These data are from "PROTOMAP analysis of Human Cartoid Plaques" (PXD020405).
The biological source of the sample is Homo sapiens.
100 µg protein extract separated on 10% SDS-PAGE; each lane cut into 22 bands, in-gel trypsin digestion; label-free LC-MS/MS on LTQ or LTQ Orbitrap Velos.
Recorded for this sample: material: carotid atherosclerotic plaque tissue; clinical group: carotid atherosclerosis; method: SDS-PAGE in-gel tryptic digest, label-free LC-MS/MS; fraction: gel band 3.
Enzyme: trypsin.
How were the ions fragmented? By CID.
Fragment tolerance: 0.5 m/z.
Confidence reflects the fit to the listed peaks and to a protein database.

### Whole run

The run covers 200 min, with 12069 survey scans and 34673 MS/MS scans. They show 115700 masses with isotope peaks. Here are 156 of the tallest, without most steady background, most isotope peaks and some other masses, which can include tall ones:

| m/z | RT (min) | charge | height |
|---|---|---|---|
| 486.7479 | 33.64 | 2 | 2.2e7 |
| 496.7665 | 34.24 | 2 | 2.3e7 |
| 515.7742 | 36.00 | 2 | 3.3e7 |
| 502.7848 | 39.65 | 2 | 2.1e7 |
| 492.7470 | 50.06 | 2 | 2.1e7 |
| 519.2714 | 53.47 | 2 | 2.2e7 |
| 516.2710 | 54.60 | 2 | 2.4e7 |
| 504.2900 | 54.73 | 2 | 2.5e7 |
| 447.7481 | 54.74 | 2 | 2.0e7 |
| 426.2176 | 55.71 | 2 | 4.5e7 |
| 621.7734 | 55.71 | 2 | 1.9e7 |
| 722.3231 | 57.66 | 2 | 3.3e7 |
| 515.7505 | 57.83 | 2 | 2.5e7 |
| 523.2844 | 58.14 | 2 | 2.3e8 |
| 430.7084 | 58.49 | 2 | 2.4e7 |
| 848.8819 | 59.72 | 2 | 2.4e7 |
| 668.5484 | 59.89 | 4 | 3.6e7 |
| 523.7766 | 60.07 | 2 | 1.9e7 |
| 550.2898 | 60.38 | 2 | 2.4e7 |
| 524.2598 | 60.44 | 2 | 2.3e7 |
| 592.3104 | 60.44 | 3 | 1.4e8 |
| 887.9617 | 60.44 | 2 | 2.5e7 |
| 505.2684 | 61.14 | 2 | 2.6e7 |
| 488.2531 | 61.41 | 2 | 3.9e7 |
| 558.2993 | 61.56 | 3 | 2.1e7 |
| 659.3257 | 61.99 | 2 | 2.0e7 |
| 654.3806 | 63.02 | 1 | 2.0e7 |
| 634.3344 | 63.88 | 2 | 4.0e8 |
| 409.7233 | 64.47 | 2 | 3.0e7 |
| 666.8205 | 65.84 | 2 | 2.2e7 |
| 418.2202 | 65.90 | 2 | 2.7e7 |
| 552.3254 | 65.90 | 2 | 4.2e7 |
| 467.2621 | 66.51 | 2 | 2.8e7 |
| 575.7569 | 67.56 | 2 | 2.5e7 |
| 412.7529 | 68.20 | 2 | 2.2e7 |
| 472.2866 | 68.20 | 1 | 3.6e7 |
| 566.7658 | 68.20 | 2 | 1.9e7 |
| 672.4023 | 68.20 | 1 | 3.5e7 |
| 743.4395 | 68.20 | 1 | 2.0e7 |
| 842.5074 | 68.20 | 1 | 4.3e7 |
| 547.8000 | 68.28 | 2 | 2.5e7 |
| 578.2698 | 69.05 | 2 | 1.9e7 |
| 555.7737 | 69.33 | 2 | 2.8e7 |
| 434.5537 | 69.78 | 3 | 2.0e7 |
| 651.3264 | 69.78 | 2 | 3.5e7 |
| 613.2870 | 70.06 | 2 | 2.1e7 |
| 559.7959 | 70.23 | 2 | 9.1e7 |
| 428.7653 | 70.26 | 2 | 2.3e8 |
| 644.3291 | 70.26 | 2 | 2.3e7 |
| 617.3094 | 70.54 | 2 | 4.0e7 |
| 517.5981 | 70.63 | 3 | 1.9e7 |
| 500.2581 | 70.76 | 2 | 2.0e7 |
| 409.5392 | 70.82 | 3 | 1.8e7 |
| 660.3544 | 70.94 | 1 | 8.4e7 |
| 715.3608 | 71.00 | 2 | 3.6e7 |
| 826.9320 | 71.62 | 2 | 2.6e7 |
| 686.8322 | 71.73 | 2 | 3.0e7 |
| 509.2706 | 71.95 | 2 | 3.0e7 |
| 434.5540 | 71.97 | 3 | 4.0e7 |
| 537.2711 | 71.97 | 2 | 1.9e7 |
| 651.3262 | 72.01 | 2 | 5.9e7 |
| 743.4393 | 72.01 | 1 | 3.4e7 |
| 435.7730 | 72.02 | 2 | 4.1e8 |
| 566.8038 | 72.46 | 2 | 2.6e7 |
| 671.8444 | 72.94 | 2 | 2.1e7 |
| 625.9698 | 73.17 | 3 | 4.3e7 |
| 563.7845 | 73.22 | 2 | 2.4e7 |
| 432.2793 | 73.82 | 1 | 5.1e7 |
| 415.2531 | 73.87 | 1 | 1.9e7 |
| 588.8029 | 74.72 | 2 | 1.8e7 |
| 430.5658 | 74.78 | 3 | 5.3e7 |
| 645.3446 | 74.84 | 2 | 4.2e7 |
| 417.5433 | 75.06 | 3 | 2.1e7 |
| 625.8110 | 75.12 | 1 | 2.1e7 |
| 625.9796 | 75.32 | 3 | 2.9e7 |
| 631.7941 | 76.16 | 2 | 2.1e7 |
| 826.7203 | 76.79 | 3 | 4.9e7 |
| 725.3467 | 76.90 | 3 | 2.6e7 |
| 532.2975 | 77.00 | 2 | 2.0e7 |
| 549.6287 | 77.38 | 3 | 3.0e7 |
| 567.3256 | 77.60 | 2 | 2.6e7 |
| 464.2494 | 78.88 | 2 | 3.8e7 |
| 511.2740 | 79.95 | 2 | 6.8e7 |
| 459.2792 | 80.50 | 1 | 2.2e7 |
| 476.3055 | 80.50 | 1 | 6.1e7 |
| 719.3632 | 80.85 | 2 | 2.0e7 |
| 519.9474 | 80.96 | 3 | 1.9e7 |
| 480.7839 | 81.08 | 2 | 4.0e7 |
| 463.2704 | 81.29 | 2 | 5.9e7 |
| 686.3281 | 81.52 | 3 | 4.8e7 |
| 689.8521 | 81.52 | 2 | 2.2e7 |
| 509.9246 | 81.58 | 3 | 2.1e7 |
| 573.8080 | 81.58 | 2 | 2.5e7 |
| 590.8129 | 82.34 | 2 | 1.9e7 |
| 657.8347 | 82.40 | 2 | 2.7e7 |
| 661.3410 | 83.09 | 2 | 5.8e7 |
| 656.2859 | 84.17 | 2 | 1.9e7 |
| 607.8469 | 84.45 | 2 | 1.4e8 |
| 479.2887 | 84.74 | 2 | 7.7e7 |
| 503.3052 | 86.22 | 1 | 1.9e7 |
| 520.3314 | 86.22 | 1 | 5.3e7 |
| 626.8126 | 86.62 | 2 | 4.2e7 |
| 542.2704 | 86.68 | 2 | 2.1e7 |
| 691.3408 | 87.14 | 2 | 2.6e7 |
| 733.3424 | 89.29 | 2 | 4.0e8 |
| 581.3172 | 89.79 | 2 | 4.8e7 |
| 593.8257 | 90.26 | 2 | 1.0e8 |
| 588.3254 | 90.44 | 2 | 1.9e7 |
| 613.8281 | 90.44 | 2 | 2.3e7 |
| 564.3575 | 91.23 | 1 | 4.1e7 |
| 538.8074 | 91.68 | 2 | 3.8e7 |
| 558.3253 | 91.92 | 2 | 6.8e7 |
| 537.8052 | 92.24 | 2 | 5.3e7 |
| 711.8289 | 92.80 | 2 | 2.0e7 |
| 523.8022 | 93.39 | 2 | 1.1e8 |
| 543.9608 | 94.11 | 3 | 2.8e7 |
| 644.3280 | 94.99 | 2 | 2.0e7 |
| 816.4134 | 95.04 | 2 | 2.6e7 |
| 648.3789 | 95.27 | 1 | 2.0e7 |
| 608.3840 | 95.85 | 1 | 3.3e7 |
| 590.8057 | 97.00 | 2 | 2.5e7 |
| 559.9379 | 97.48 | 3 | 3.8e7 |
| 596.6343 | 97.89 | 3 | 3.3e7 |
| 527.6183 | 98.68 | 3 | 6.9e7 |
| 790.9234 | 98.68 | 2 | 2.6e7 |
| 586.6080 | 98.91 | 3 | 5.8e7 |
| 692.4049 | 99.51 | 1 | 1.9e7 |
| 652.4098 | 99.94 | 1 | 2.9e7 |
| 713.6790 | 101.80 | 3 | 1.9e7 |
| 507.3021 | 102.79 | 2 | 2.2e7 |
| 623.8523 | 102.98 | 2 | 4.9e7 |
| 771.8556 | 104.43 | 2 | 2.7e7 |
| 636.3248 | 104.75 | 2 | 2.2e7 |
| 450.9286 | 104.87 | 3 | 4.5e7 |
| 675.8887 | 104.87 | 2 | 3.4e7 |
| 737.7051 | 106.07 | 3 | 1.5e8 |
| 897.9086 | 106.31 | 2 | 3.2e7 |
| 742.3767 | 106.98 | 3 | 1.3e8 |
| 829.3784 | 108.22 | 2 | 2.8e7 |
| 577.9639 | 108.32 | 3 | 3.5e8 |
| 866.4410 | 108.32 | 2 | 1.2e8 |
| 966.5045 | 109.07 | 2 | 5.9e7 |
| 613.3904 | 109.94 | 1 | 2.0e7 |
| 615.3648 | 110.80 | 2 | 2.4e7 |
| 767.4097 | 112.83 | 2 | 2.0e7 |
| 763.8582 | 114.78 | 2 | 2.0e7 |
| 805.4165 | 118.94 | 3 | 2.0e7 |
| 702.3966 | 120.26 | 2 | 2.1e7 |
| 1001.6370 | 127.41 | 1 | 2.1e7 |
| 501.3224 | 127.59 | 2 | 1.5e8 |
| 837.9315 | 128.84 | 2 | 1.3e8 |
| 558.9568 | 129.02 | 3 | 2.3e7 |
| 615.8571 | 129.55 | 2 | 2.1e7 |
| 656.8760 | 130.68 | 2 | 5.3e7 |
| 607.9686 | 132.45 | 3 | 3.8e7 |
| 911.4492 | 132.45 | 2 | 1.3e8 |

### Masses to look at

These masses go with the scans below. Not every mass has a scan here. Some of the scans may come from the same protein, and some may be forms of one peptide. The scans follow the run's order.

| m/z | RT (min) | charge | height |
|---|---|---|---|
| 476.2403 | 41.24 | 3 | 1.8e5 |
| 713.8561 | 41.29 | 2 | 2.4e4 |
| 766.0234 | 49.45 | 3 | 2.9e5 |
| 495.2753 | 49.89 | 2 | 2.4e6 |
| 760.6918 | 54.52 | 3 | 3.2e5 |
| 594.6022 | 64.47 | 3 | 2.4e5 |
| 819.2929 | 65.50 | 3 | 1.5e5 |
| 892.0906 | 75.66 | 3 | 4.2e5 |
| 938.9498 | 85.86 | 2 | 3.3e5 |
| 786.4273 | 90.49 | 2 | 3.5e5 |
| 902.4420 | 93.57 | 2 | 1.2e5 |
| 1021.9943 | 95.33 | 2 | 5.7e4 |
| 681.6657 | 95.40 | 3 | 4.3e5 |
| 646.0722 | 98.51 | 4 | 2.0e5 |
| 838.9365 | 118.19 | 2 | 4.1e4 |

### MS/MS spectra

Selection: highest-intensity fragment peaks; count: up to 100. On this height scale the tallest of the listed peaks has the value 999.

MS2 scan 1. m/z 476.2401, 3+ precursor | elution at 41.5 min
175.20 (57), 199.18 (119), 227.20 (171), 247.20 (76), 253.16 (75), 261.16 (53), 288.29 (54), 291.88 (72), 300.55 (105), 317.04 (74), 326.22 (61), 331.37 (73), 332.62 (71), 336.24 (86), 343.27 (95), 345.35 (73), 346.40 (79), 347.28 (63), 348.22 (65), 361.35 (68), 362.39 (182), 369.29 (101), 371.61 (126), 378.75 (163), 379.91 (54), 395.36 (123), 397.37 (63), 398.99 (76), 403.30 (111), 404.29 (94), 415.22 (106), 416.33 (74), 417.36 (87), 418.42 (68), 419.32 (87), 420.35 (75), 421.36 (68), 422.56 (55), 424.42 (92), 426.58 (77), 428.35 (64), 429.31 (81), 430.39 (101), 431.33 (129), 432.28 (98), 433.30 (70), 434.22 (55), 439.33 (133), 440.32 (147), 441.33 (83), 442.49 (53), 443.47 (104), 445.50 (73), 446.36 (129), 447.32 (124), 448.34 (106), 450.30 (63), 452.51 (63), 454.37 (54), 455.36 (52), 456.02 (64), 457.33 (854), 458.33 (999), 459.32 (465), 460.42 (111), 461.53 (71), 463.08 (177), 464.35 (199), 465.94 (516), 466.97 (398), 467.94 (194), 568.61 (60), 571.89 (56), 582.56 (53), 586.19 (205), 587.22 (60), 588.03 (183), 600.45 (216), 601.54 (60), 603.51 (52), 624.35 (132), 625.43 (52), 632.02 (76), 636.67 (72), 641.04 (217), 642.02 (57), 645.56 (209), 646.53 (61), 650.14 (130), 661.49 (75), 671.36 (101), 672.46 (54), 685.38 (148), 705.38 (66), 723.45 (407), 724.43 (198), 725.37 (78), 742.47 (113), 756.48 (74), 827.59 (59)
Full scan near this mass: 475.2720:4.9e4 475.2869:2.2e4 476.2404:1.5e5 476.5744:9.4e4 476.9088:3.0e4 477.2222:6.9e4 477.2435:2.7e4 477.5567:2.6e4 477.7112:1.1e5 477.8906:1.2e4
Labelled peaks: y4 362.39 | y6 600.45 | y7 671.36 | y7++ 336.24 | y8 742.47 | y12++ 588.03 | y13++ 645.56 | b2 253.16 | b4 439.33 | b5 586.19 | b6 685.38 | b6++ 343.27 | b7 756.48 | b7++ 378.75 | b8 827.59 | b13++ 641.04 | b5 isotope 587.22 | y6 isotope 601.54 | y7 isotope 672.46
Likeliest peptide: HDSVFVAAHTSAGK (0.99)

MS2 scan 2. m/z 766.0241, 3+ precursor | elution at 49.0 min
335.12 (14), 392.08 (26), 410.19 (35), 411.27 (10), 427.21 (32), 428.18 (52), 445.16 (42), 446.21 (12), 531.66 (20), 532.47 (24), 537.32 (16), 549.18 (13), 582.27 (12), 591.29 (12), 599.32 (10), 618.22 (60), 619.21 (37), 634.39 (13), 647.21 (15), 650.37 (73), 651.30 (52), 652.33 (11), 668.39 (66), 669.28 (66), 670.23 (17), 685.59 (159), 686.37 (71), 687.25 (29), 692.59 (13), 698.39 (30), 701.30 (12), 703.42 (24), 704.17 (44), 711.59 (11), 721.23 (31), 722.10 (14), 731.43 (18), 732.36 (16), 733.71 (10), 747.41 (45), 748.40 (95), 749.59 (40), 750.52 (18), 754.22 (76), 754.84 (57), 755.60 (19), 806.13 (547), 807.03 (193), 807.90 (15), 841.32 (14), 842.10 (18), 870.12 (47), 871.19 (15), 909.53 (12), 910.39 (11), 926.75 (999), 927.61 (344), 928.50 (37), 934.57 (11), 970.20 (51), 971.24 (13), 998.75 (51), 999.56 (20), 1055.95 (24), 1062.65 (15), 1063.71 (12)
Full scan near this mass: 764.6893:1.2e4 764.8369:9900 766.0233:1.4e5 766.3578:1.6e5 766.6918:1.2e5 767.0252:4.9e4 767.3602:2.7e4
Labelled peaks: y15++ 685.59 | y16++ 721.23 | y18++ 806.13 | y20++ 870.12 | y21++ 926.75 | y22++ 970.20 | y23++ 998.75 | b5 445.16 | b5-H2O 427.21 | b5-NH3 428.18 | b8-H2O 668.39 | b8-NH3 669.28 | b5 isotope 446.21 | b8-NH3 isotope 670.23
Likeliest peptide: GENGSP(ox)GAP(ox)GAP(ox)GHP(ox)GPP(ox)GPVGPAGK (0.50) / GENGSP(ox)GAP(ox)GAP(ox)GHP(ox)GPPGP(ox)VGPAGK (0.05) / GENGSP(ox)GAP(ox)GAP(ox)GHPGPP(ox)GP(ox)VGPAGK (0.05) / something else (0.40)
Too few site-determining ions to place the modification firmly.

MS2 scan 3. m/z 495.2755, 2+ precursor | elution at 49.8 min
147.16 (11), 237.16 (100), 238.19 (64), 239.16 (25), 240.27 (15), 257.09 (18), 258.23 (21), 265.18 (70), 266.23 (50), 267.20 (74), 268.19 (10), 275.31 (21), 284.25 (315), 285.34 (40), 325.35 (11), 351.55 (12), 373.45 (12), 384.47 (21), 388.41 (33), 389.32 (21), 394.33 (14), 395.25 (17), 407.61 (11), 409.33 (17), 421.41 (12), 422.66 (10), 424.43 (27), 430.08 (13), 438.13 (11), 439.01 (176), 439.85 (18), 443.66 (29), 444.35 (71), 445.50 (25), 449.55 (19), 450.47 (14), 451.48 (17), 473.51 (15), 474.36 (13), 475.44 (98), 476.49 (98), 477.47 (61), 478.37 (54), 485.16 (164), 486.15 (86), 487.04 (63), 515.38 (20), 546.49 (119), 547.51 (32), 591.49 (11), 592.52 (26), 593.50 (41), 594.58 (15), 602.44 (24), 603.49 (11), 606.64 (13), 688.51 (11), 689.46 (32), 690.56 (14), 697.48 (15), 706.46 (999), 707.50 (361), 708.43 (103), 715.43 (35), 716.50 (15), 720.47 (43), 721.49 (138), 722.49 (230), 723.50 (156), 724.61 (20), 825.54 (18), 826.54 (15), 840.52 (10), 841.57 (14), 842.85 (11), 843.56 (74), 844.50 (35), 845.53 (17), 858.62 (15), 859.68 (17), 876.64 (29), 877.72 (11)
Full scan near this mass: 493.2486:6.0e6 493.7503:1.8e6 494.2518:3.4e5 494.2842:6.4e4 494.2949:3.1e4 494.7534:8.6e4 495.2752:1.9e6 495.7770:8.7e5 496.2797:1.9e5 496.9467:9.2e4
Labelled peaks: y2 275.31 | y3 388.41 | y7 876.64 | y7++ 439.01 | b5 602.44 | b6 715.43 | b7 843.56 | y2-NH3 258.23 | b5 isotope 603.49 | b6 isotope 716.50 | b7 isotope 844.50 | y7 isotope 877.72
Likeliest peptide: LC(cam)ISQIQK (0.45) / LC(cam)LSQLQK (0.45)
These differ only by I and L, which have the same mass.

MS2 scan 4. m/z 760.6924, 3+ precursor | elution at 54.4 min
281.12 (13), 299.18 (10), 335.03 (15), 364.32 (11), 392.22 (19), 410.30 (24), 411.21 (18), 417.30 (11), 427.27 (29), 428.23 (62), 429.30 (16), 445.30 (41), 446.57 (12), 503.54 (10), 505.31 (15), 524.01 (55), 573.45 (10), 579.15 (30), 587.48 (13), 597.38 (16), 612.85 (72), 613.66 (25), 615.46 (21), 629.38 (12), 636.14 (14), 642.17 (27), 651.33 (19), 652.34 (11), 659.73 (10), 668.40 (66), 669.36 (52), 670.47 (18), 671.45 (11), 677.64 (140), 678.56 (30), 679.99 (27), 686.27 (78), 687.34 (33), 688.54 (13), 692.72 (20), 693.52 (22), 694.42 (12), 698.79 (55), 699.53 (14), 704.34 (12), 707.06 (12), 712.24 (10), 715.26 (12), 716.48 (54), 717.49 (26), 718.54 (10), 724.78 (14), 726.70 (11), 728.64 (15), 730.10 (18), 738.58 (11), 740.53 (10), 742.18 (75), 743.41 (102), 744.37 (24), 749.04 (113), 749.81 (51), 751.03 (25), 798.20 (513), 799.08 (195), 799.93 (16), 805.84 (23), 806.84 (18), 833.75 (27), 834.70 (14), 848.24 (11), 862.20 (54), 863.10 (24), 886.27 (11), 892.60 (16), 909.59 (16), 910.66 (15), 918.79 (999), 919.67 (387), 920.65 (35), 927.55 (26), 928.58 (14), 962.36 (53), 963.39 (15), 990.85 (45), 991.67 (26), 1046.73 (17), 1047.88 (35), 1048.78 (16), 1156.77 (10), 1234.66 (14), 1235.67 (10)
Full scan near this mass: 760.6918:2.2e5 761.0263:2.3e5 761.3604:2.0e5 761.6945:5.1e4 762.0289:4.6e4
Labelled peaks: y12++ 524.01 | y15++ 677.64 | y18++ 798.20 | y19++ 833.75 | y20++ 862.20 | y21++ 918.79 | b5 445.30 | b8 686.27 | b11 927.55 | b17++ 743.41 | b5-NH3 428.23 | b8 isotope 687.34 | b11 isotope 928.58
Likeliest peptide: GENGSP(ox)GAP(ox)GAP(ox)GHPGPP(ox)GPVGPAGK (0.65) / something else (0.35)

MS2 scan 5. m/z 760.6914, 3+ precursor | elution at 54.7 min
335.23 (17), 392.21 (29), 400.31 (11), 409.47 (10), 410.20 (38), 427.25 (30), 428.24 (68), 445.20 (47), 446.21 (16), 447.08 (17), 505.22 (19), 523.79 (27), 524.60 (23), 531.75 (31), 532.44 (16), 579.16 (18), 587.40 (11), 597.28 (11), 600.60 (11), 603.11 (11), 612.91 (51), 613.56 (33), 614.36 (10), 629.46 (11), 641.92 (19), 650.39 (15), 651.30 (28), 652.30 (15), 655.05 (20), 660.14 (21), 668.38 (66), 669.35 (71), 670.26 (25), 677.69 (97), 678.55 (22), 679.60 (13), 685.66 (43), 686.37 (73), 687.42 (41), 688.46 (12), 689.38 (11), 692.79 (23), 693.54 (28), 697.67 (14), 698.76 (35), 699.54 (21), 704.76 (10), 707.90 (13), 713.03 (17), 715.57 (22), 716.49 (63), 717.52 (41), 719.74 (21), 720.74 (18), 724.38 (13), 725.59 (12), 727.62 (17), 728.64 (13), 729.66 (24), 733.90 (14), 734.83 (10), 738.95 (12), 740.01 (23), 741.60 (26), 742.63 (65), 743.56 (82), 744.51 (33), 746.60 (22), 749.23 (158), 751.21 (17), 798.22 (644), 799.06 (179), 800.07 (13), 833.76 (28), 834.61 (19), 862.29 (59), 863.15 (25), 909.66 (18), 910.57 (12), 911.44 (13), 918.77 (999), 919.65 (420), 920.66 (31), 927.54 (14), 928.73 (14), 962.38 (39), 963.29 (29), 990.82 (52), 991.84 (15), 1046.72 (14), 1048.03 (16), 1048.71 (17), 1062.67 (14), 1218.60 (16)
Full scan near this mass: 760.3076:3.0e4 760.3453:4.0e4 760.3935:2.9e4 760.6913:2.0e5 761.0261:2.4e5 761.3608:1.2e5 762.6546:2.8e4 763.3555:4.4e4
Labelled peaks: y17++ 749.23 | y18++ 798.22 | y21++ 918.77 | b5 445.20 | b8 686.37 | b17++ 743.56 | b5-H2O 427.25 | b8-NH3 669.35 | b5 isotope 446.21 | b8-NH3 isotope 670.26 | b8 isotope 687.42
Likeliest peptide: GENGSP(ox)GAPGAP(ox)GHP(ox)GPP(ox)GPVGPAGK (0.45) / GENGSP(ox)GAP(ox)GAPGHP(ox)GPP(ox)GPVGPAGK (0.10) / something else (0.45)
Too few site-determining ions to place the modification firmly.

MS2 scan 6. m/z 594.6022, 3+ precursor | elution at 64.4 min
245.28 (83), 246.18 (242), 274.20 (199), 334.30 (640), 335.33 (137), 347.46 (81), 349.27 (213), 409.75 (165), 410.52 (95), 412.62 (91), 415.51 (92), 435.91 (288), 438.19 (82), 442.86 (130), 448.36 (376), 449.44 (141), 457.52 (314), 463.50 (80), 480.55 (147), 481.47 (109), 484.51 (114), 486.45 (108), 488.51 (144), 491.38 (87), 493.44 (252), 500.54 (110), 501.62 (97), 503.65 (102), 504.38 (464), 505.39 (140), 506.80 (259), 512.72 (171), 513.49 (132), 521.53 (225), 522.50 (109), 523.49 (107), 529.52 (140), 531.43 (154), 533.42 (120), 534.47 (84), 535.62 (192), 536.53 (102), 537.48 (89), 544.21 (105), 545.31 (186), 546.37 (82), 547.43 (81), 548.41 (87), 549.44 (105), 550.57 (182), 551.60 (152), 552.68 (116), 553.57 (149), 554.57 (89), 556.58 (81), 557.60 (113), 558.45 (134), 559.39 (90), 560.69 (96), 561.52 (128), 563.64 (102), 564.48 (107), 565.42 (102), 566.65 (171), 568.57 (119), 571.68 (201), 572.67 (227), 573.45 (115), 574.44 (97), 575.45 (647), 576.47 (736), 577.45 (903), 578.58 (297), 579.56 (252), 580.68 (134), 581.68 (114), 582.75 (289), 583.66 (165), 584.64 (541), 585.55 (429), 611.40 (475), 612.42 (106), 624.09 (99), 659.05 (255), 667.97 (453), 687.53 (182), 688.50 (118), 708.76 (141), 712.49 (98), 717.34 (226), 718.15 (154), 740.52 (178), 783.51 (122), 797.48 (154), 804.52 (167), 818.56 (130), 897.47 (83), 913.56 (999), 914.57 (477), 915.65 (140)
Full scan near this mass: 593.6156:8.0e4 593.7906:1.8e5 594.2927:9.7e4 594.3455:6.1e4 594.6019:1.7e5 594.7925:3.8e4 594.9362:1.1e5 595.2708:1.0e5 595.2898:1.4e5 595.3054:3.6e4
Labelled peaks: y2 349.27 | y3 448.36 | y4 611.40 | y5 740.52 | y6 797.48 | y7++ 442.86 | y8++ 500.54 | b6 712.49 | b7 783.51 | b9++ 493.44 | b12++ 667.97 | b14++ 804.52 | b11-H2O++ 577.45 | y3 isotope 449.44 | y4 isotope 612.42
Likeliest peptide: LHQM(ox)SVADSGEYVC(pam)R (0.70) / something else (0.30)

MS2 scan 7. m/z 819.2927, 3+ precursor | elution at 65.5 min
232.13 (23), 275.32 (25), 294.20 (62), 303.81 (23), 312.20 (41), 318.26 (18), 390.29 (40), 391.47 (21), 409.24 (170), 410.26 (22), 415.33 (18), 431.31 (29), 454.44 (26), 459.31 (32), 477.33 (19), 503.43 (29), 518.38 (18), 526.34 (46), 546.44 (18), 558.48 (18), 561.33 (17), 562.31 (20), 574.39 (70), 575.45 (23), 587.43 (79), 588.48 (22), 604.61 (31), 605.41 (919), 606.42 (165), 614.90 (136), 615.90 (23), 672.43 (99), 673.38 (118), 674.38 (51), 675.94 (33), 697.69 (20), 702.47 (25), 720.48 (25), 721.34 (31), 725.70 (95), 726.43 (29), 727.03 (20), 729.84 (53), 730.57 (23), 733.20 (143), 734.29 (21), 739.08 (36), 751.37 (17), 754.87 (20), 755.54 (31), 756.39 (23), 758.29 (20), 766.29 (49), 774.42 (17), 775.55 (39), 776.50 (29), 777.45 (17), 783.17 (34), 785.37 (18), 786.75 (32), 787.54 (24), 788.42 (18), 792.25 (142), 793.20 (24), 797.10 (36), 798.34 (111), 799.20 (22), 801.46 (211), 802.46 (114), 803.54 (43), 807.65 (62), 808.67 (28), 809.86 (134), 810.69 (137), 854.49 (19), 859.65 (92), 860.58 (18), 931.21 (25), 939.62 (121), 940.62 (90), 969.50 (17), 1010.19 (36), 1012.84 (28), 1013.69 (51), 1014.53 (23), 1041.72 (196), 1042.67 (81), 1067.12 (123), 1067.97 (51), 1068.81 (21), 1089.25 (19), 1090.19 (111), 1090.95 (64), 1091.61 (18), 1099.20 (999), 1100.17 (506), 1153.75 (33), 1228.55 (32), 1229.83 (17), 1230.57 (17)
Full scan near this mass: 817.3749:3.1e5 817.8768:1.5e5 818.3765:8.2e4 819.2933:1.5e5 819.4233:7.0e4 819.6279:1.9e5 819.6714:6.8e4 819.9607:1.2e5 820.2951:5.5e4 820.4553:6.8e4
Labelled peaks: y11++ 672.43 | y12++ 729.84 | y13++ 809.86 | y15++ 939.62 | y16++ 1012.84 | y17++ 1041.72 | y18++ 1099.20 | y18+++ 733.20 | b6 739.08 | a2 232.13 | y10++ or b10++ 614.90 | y14++ or b15-H2O++ 859.65 | y18-H2O++ or y18-NH3++ 1090.19
Likeliest peptide: C(cam)VN(deam)GM(ox)C(cam)VC(cam)DDGYTGEDC(cam)RDR (0.90)

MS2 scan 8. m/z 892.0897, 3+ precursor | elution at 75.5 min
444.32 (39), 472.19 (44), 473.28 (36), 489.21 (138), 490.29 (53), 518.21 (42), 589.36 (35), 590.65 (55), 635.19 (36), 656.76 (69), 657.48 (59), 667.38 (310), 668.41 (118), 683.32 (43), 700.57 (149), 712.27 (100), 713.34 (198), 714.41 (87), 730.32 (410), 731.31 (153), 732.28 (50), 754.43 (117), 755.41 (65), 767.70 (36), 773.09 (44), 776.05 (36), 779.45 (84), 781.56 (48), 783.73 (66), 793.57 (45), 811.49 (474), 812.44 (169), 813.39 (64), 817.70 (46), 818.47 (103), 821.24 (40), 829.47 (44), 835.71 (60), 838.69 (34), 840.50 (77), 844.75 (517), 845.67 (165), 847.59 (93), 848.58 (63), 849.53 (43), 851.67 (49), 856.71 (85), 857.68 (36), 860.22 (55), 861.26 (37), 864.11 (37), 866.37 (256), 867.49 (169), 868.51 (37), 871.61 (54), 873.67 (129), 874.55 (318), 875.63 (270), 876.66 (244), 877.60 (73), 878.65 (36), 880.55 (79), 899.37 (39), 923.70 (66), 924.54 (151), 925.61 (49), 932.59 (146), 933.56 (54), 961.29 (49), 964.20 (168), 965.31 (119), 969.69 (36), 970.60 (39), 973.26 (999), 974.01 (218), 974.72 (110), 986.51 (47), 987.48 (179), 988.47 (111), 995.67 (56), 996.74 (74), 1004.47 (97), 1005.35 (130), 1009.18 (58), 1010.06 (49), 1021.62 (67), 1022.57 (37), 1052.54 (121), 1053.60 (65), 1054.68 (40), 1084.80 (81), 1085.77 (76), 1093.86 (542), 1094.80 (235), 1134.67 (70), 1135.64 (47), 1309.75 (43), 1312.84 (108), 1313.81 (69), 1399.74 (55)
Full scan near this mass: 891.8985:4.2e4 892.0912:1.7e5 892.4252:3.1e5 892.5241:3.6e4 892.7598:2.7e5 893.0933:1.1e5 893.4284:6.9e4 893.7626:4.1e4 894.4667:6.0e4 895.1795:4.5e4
Labelled peaks: y7 667.38 | y8 754.43 | y9 811.49 | y10 924.54 | y12 1052.54 | y19++ 844.75 | y22++ 973.26 | y25++ 1093.86 | b5 489.21 | b8 730.32 | b11 987.48 | b21++ 932.59 | b23++ 1004.47 | y22-H2O++ 964.20 | y25-H2O++ 1084.80 | b5-NH3 472.19 | b8-H2O 712.27 | b8-NH3 713.34 | b5 isotope 490.29 | y7 isotope 668.41 | b8-NH3 isotope 714.41 | b8 isotope 731.31 | y8 isotope 755.41 | y9 isotope 812.44 | y10 isotope 925.61 | b11 isotope 988.47 | y12 isotope 1053.60
Likeliest peptide: GFP(ox)GNP(ox)GAP(ox)GSPGPAGQQGAIGSP(ox)GPAGPR (0.35) / something else (0.65)

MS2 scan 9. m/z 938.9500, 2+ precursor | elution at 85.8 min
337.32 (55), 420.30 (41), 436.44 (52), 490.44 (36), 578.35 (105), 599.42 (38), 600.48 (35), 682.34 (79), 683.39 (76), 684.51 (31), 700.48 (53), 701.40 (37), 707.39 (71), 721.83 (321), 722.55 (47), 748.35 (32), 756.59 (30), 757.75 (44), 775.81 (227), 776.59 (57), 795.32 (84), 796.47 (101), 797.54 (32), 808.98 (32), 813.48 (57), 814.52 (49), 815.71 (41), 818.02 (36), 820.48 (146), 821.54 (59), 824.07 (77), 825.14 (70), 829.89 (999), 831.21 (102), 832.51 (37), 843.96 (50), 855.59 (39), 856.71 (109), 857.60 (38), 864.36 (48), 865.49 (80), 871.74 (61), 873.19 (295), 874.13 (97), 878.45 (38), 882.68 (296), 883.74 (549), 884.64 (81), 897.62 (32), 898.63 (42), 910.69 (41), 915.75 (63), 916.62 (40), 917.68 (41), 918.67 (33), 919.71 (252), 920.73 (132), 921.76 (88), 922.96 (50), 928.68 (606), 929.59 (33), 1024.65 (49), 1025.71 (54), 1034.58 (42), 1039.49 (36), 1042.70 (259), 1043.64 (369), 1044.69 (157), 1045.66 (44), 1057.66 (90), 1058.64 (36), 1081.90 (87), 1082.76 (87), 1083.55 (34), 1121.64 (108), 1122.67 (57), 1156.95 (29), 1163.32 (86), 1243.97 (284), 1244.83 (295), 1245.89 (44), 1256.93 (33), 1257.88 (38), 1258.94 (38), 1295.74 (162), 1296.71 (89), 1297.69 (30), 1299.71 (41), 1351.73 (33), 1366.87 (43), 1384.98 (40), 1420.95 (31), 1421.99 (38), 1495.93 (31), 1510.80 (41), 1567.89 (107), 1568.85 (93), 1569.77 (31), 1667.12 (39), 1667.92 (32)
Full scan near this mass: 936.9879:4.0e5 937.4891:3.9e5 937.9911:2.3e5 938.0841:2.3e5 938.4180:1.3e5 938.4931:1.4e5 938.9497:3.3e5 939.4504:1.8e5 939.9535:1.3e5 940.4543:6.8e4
Labelled peaks: nothing assigned
Likeliest peptide: none found

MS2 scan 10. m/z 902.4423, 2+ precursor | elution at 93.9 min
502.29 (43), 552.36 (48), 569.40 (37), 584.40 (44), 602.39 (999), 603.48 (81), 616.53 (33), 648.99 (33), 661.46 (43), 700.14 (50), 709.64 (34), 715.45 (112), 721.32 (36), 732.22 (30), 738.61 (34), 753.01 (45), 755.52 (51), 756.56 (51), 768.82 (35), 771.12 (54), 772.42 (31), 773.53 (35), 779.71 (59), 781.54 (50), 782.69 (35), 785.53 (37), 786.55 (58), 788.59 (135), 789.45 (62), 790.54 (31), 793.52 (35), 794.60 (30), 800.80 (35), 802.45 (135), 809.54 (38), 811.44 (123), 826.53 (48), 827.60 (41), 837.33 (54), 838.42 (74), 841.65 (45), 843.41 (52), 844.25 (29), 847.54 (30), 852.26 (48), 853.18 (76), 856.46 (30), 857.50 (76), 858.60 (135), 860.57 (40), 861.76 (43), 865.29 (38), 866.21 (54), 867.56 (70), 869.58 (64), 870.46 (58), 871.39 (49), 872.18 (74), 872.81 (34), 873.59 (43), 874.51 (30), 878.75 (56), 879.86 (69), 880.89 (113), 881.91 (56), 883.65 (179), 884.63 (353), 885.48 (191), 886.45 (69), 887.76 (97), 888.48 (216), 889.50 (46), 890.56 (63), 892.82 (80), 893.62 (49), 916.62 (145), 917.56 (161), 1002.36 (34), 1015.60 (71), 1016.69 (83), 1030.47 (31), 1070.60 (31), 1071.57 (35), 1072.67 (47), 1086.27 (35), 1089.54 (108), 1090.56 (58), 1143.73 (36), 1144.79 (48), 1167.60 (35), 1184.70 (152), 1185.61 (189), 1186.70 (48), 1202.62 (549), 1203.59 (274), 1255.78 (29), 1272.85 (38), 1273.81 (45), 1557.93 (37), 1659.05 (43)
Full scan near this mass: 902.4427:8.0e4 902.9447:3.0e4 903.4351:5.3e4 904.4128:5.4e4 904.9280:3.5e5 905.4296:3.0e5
Labelled peaks: y6 602.39 | y7 715.45 | y8 802.45 | y9 916.62 | y10 1015.60 | y11 1143.73 | y12 1272.85 | y14++ 788.59 | b5 661.46 | b7 888.48 | b9 1089.54 | b10 1202.62 | y6-H2O 584.40 | y8-NH3 785.53 | y12-NH3 1255.78 | y14-H2O 1557.93 | b6-NH3 772.42 | b9-H2O 1071.57 | b10-H2O 1184.70 | b10-NH3 1185.61 | y6 isotope 603.48 | b7 isotope 889.50 | b9 isotope 1090.56 | b10-NH3 isotope 1186.70 | b10 isotope 1203.59
Likeliest peptide: DIC(cam)E(me)EQVNSLPGSITK (0.55) / D(me)IC(cam)EEQVNSLPGSITK (0.25) / DIC(cam)EE(me)QVNSLPGSITK (0.10)
Too few site-determining ions to place the modification firmly.

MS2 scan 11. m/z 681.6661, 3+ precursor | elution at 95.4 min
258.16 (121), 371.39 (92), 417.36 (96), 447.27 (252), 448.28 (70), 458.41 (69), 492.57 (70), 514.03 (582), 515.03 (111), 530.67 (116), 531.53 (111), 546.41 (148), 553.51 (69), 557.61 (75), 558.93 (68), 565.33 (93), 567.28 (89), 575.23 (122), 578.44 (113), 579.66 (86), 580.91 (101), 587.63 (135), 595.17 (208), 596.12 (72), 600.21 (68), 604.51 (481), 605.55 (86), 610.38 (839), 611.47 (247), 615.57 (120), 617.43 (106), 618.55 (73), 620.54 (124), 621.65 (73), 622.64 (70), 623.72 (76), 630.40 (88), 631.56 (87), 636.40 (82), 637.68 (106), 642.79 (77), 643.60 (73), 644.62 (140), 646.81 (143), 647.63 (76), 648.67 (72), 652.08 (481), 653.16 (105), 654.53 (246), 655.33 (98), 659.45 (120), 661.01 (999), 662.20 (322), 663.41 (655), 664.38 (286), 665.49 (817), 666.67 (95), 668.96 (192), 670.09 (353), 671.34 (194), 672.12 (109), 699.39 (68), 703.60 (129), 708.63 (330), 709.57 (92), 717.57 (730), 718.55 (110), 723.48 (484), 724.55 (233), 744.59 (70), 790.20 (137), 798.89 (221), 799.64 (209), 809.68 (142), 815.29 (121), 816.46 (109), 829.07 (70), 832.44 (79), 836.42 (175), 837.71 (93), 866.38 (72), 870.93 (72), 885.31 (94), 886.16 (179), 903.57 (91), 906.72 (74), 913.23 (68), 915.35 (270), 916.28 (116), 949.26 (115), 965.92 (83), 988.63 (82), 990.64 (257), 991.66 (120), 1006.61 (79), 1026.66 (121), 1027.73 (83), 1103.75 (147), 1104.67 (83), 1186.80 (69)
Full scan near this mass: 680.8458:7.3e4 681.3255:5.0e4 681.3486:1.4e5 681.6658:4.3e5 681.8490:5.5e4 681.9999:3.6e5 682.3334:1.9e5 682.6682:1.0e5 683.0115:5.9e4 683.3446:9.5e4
Labelled peaks: y4 447.27 | y5 610.38 | y6 723.48 | y7 836.42 | y8++ 492.57 | y10++ 578.44 | y16++ 915.35 | y17++ 965.92 | b5 615.57 | b11++ 604.51 | b12++ 661.01 | b13++ 717.57 | b14++ 798.89 | b16++ 885.31 | b17++ 949.26 | y15-H2O++ 832.44 | b12-H2O++ 652.08 | b13-H2O++ 708.63 | y4 isotope 448.28 | y5 isotope 611.47 | y6 isotope 724.55
Likeliest peptide: ITFRPDSADGM(ox)LLYN(deam)GQK (0.90) / ITFRPDSADGM(ox)LLYNGQ(deam)K (0.05)
Too few site-determining ions to place the modification firmly.

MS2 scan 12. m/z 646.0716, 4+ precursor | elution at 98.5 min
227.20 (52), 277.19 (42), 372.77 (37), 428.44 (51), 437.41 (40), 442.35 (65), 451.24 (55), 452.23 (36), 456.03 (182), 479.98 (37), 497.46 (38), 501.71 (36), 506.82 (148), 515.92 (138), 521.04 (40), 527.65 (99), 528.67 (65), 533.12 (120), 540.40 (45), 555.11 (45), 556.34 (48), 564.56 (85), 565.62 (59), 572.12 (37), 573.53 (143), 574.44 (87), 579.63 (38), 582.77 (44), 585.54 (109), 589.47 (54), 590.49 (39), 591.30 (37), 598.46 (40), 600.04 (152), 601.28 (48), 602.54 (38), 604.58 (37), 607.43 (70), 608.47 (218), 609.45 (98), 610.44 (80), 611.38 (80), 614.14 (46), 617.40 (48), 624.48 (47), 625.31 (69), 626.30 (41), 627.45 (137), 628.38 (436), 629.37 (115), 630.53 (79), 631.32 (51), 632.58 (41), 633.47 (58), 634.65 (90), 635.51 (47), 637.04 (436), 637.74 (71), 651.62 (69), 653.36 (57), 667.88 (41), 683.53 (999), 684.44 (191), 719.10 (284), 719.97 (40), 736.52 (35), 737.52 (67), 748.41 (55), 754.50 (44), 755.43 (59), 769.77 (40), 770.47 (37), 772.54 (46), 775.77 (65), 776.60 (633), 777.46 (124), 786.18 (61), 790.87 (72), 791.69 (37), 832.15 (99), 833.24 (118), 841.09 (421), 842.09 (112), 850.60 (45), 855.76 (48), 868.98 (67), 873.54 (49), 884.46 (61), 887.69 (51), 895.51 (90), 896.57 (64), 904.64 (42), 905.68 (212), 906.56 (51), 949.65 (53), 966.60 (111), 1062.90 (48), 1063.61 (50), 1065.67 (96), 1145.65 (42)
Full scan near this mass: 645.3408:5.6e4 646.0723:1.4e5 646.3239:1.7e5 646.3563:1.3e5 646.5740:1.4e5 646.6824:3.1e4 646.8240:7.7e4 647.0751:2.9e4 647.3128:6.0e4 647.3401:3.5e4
Labelled peaks: y10++ 585.54 | y12++ 683.53 | y12+++ 456.03 | y13++ 719.10 | y14++ 776.60 | y15++ 841.09 | y16++ 905.68 | b6 625.31 | b7 772.54 | b9++ 515.92 | b10 1145.65 | b10++ 573.53 | b11-H2O++ 600.04 | y11++ or b17-H2O+++ 634.65 | b15++ or y15-H2O++ 832.15
Likeliest peptide: QKPDGVFQ(deam)EDAPVIHQEM(ox)IGGLR (0.95)

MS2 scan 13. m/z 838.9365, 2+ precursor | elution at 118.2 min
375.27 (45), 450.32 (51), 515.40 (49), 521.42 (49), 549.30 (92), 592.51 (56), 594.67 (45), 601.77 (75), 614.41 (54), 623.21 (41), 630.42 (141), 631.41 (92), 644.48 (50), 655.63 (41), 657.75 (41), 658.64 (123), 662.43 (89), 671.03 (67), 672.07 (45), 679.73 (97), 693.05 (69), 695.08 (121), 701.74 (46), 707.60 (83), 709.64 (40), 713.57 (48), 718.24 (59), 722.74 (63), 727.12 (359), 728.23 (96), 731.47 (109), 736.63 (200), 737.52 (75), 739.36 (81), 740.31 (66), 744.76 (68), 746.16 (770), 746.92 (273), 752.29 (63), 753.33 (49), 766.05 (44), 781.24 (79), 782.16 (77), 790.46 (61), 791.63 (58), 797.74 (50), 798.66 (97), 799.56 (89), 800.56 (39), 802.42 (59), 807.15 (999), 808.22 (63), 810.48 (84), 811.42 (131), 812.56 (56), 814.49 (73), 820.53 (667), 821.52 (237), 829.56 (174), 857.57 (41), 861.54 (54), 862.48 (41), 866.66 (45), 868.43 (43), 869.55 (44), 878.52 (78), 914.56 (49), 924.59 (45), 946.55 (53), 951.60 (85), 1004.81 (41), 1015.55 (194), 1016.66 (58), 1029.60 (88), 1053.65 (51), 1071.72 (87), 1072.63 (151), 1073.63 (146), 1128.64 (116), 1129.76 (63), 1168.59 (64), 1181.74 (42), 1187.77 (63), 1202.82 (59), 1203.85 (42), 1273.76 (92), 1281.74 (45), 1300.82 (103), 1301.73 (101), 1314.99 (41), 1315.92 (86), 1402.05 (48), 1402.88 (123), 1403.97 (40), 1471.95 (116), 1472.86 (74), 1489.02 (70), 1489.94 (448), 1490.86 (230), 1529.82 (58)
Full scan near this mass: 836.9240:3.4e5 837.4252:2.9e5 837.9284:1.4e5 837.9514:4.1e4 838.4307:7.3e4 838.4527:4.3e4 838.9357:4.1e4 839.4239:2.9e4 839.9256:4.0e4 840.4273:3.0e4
Labelled peaks: y4 515.40 | y6 731.47 | y7 878.52 | y8 1015.55 | y9 1128.64 | y12++ 727.12 | b4 450.32 | b5 549.30 | b6 662.43 | b8 946.55 | b12++ 695.08 | y7-NH3 861.54 | a5 521.42 | y9 isotope 1129.76
Likeliest peptide: (pyro)-QLPQVLHM(ox)SELLNR (0.90)

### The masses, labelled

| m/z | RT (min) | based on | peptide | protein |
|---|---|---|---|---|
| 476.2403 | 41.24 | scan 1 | HDSVFVAAHTSAGK | SKIC2 |
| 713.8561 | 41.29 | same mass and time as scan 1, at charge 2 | HDSVFVAAHTSAGK | SKIC2 |
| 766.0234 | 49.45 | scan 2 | GENGSP(ox)GAP(ox)GAP(ox)GHP(ox)GPP(ox)GPVGPAGK (uncertain) | COL3A1, if the peptide is right |
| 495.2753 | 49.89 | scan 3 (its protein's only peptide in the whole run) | LC(cam)ISQIQK (I or L uncertain) | BTBD16 (or a close relative) (rests on one peptide) |
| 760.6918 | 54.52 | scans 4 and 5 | GENGSP(ox)GAP(ox)GAP(ox)GHPGPP(ox)GPVGPAGK (uncertain) | COL3A1, if the peptide is right |
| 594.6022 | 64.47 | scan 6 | LHQM(ox)SVADSGEYVC(pam)R (uncertain) | HSPG2, if the peptide is right |
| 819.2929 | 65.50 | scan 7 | C(cam)VN(deam)GM(ox)C(cam)VC(cam)DDGYTGEDC(cam)RDR | TNC |
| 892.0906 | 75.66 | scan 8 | GFP(ox)GNP(ox)GAP(ox)GSPGPAGQQGAIGSP(ox)GPAGPR (only a guess) | COL3A1, if the peptide is right |
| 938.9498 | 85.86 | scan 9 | unknown | - |
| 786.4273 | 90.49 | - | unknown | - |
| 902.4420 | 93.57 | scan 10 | DIC(cam)E(me)EQVNSLPGSITK (site uncertain) | C3 |
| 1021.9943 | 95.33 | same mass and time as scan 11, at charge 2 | ITFRPDSADGM(ox)LLYN(deam)GQK (site uncertain) | HSPG2 |
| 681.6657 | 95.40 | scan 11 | ITFRPDSADGM(ox)LLYN(deam)GQK (site uncertain) | HSPG2 |
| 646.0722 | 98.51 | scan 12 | QKPDGVFQ(deam)EDAPVIHQEM(ox)IGGLR | C3 |
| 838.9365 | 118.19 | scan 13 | (pyro)-QLPQVLHM(ox)SELLNR | SKIC2 |

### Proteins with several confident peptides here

- Scans 1 and 13: 2 peptides of Superkiller complex protein 2 (SKIC2, Q15477). These scans cover residues 325-338 and 617-630 of its 1246 residues.
- Scans 10 and 12: 2 peptides of Complement C3 (C3, P01024). These scans cover residues 1112-1134 and 1156-1171 of its 1663 residues.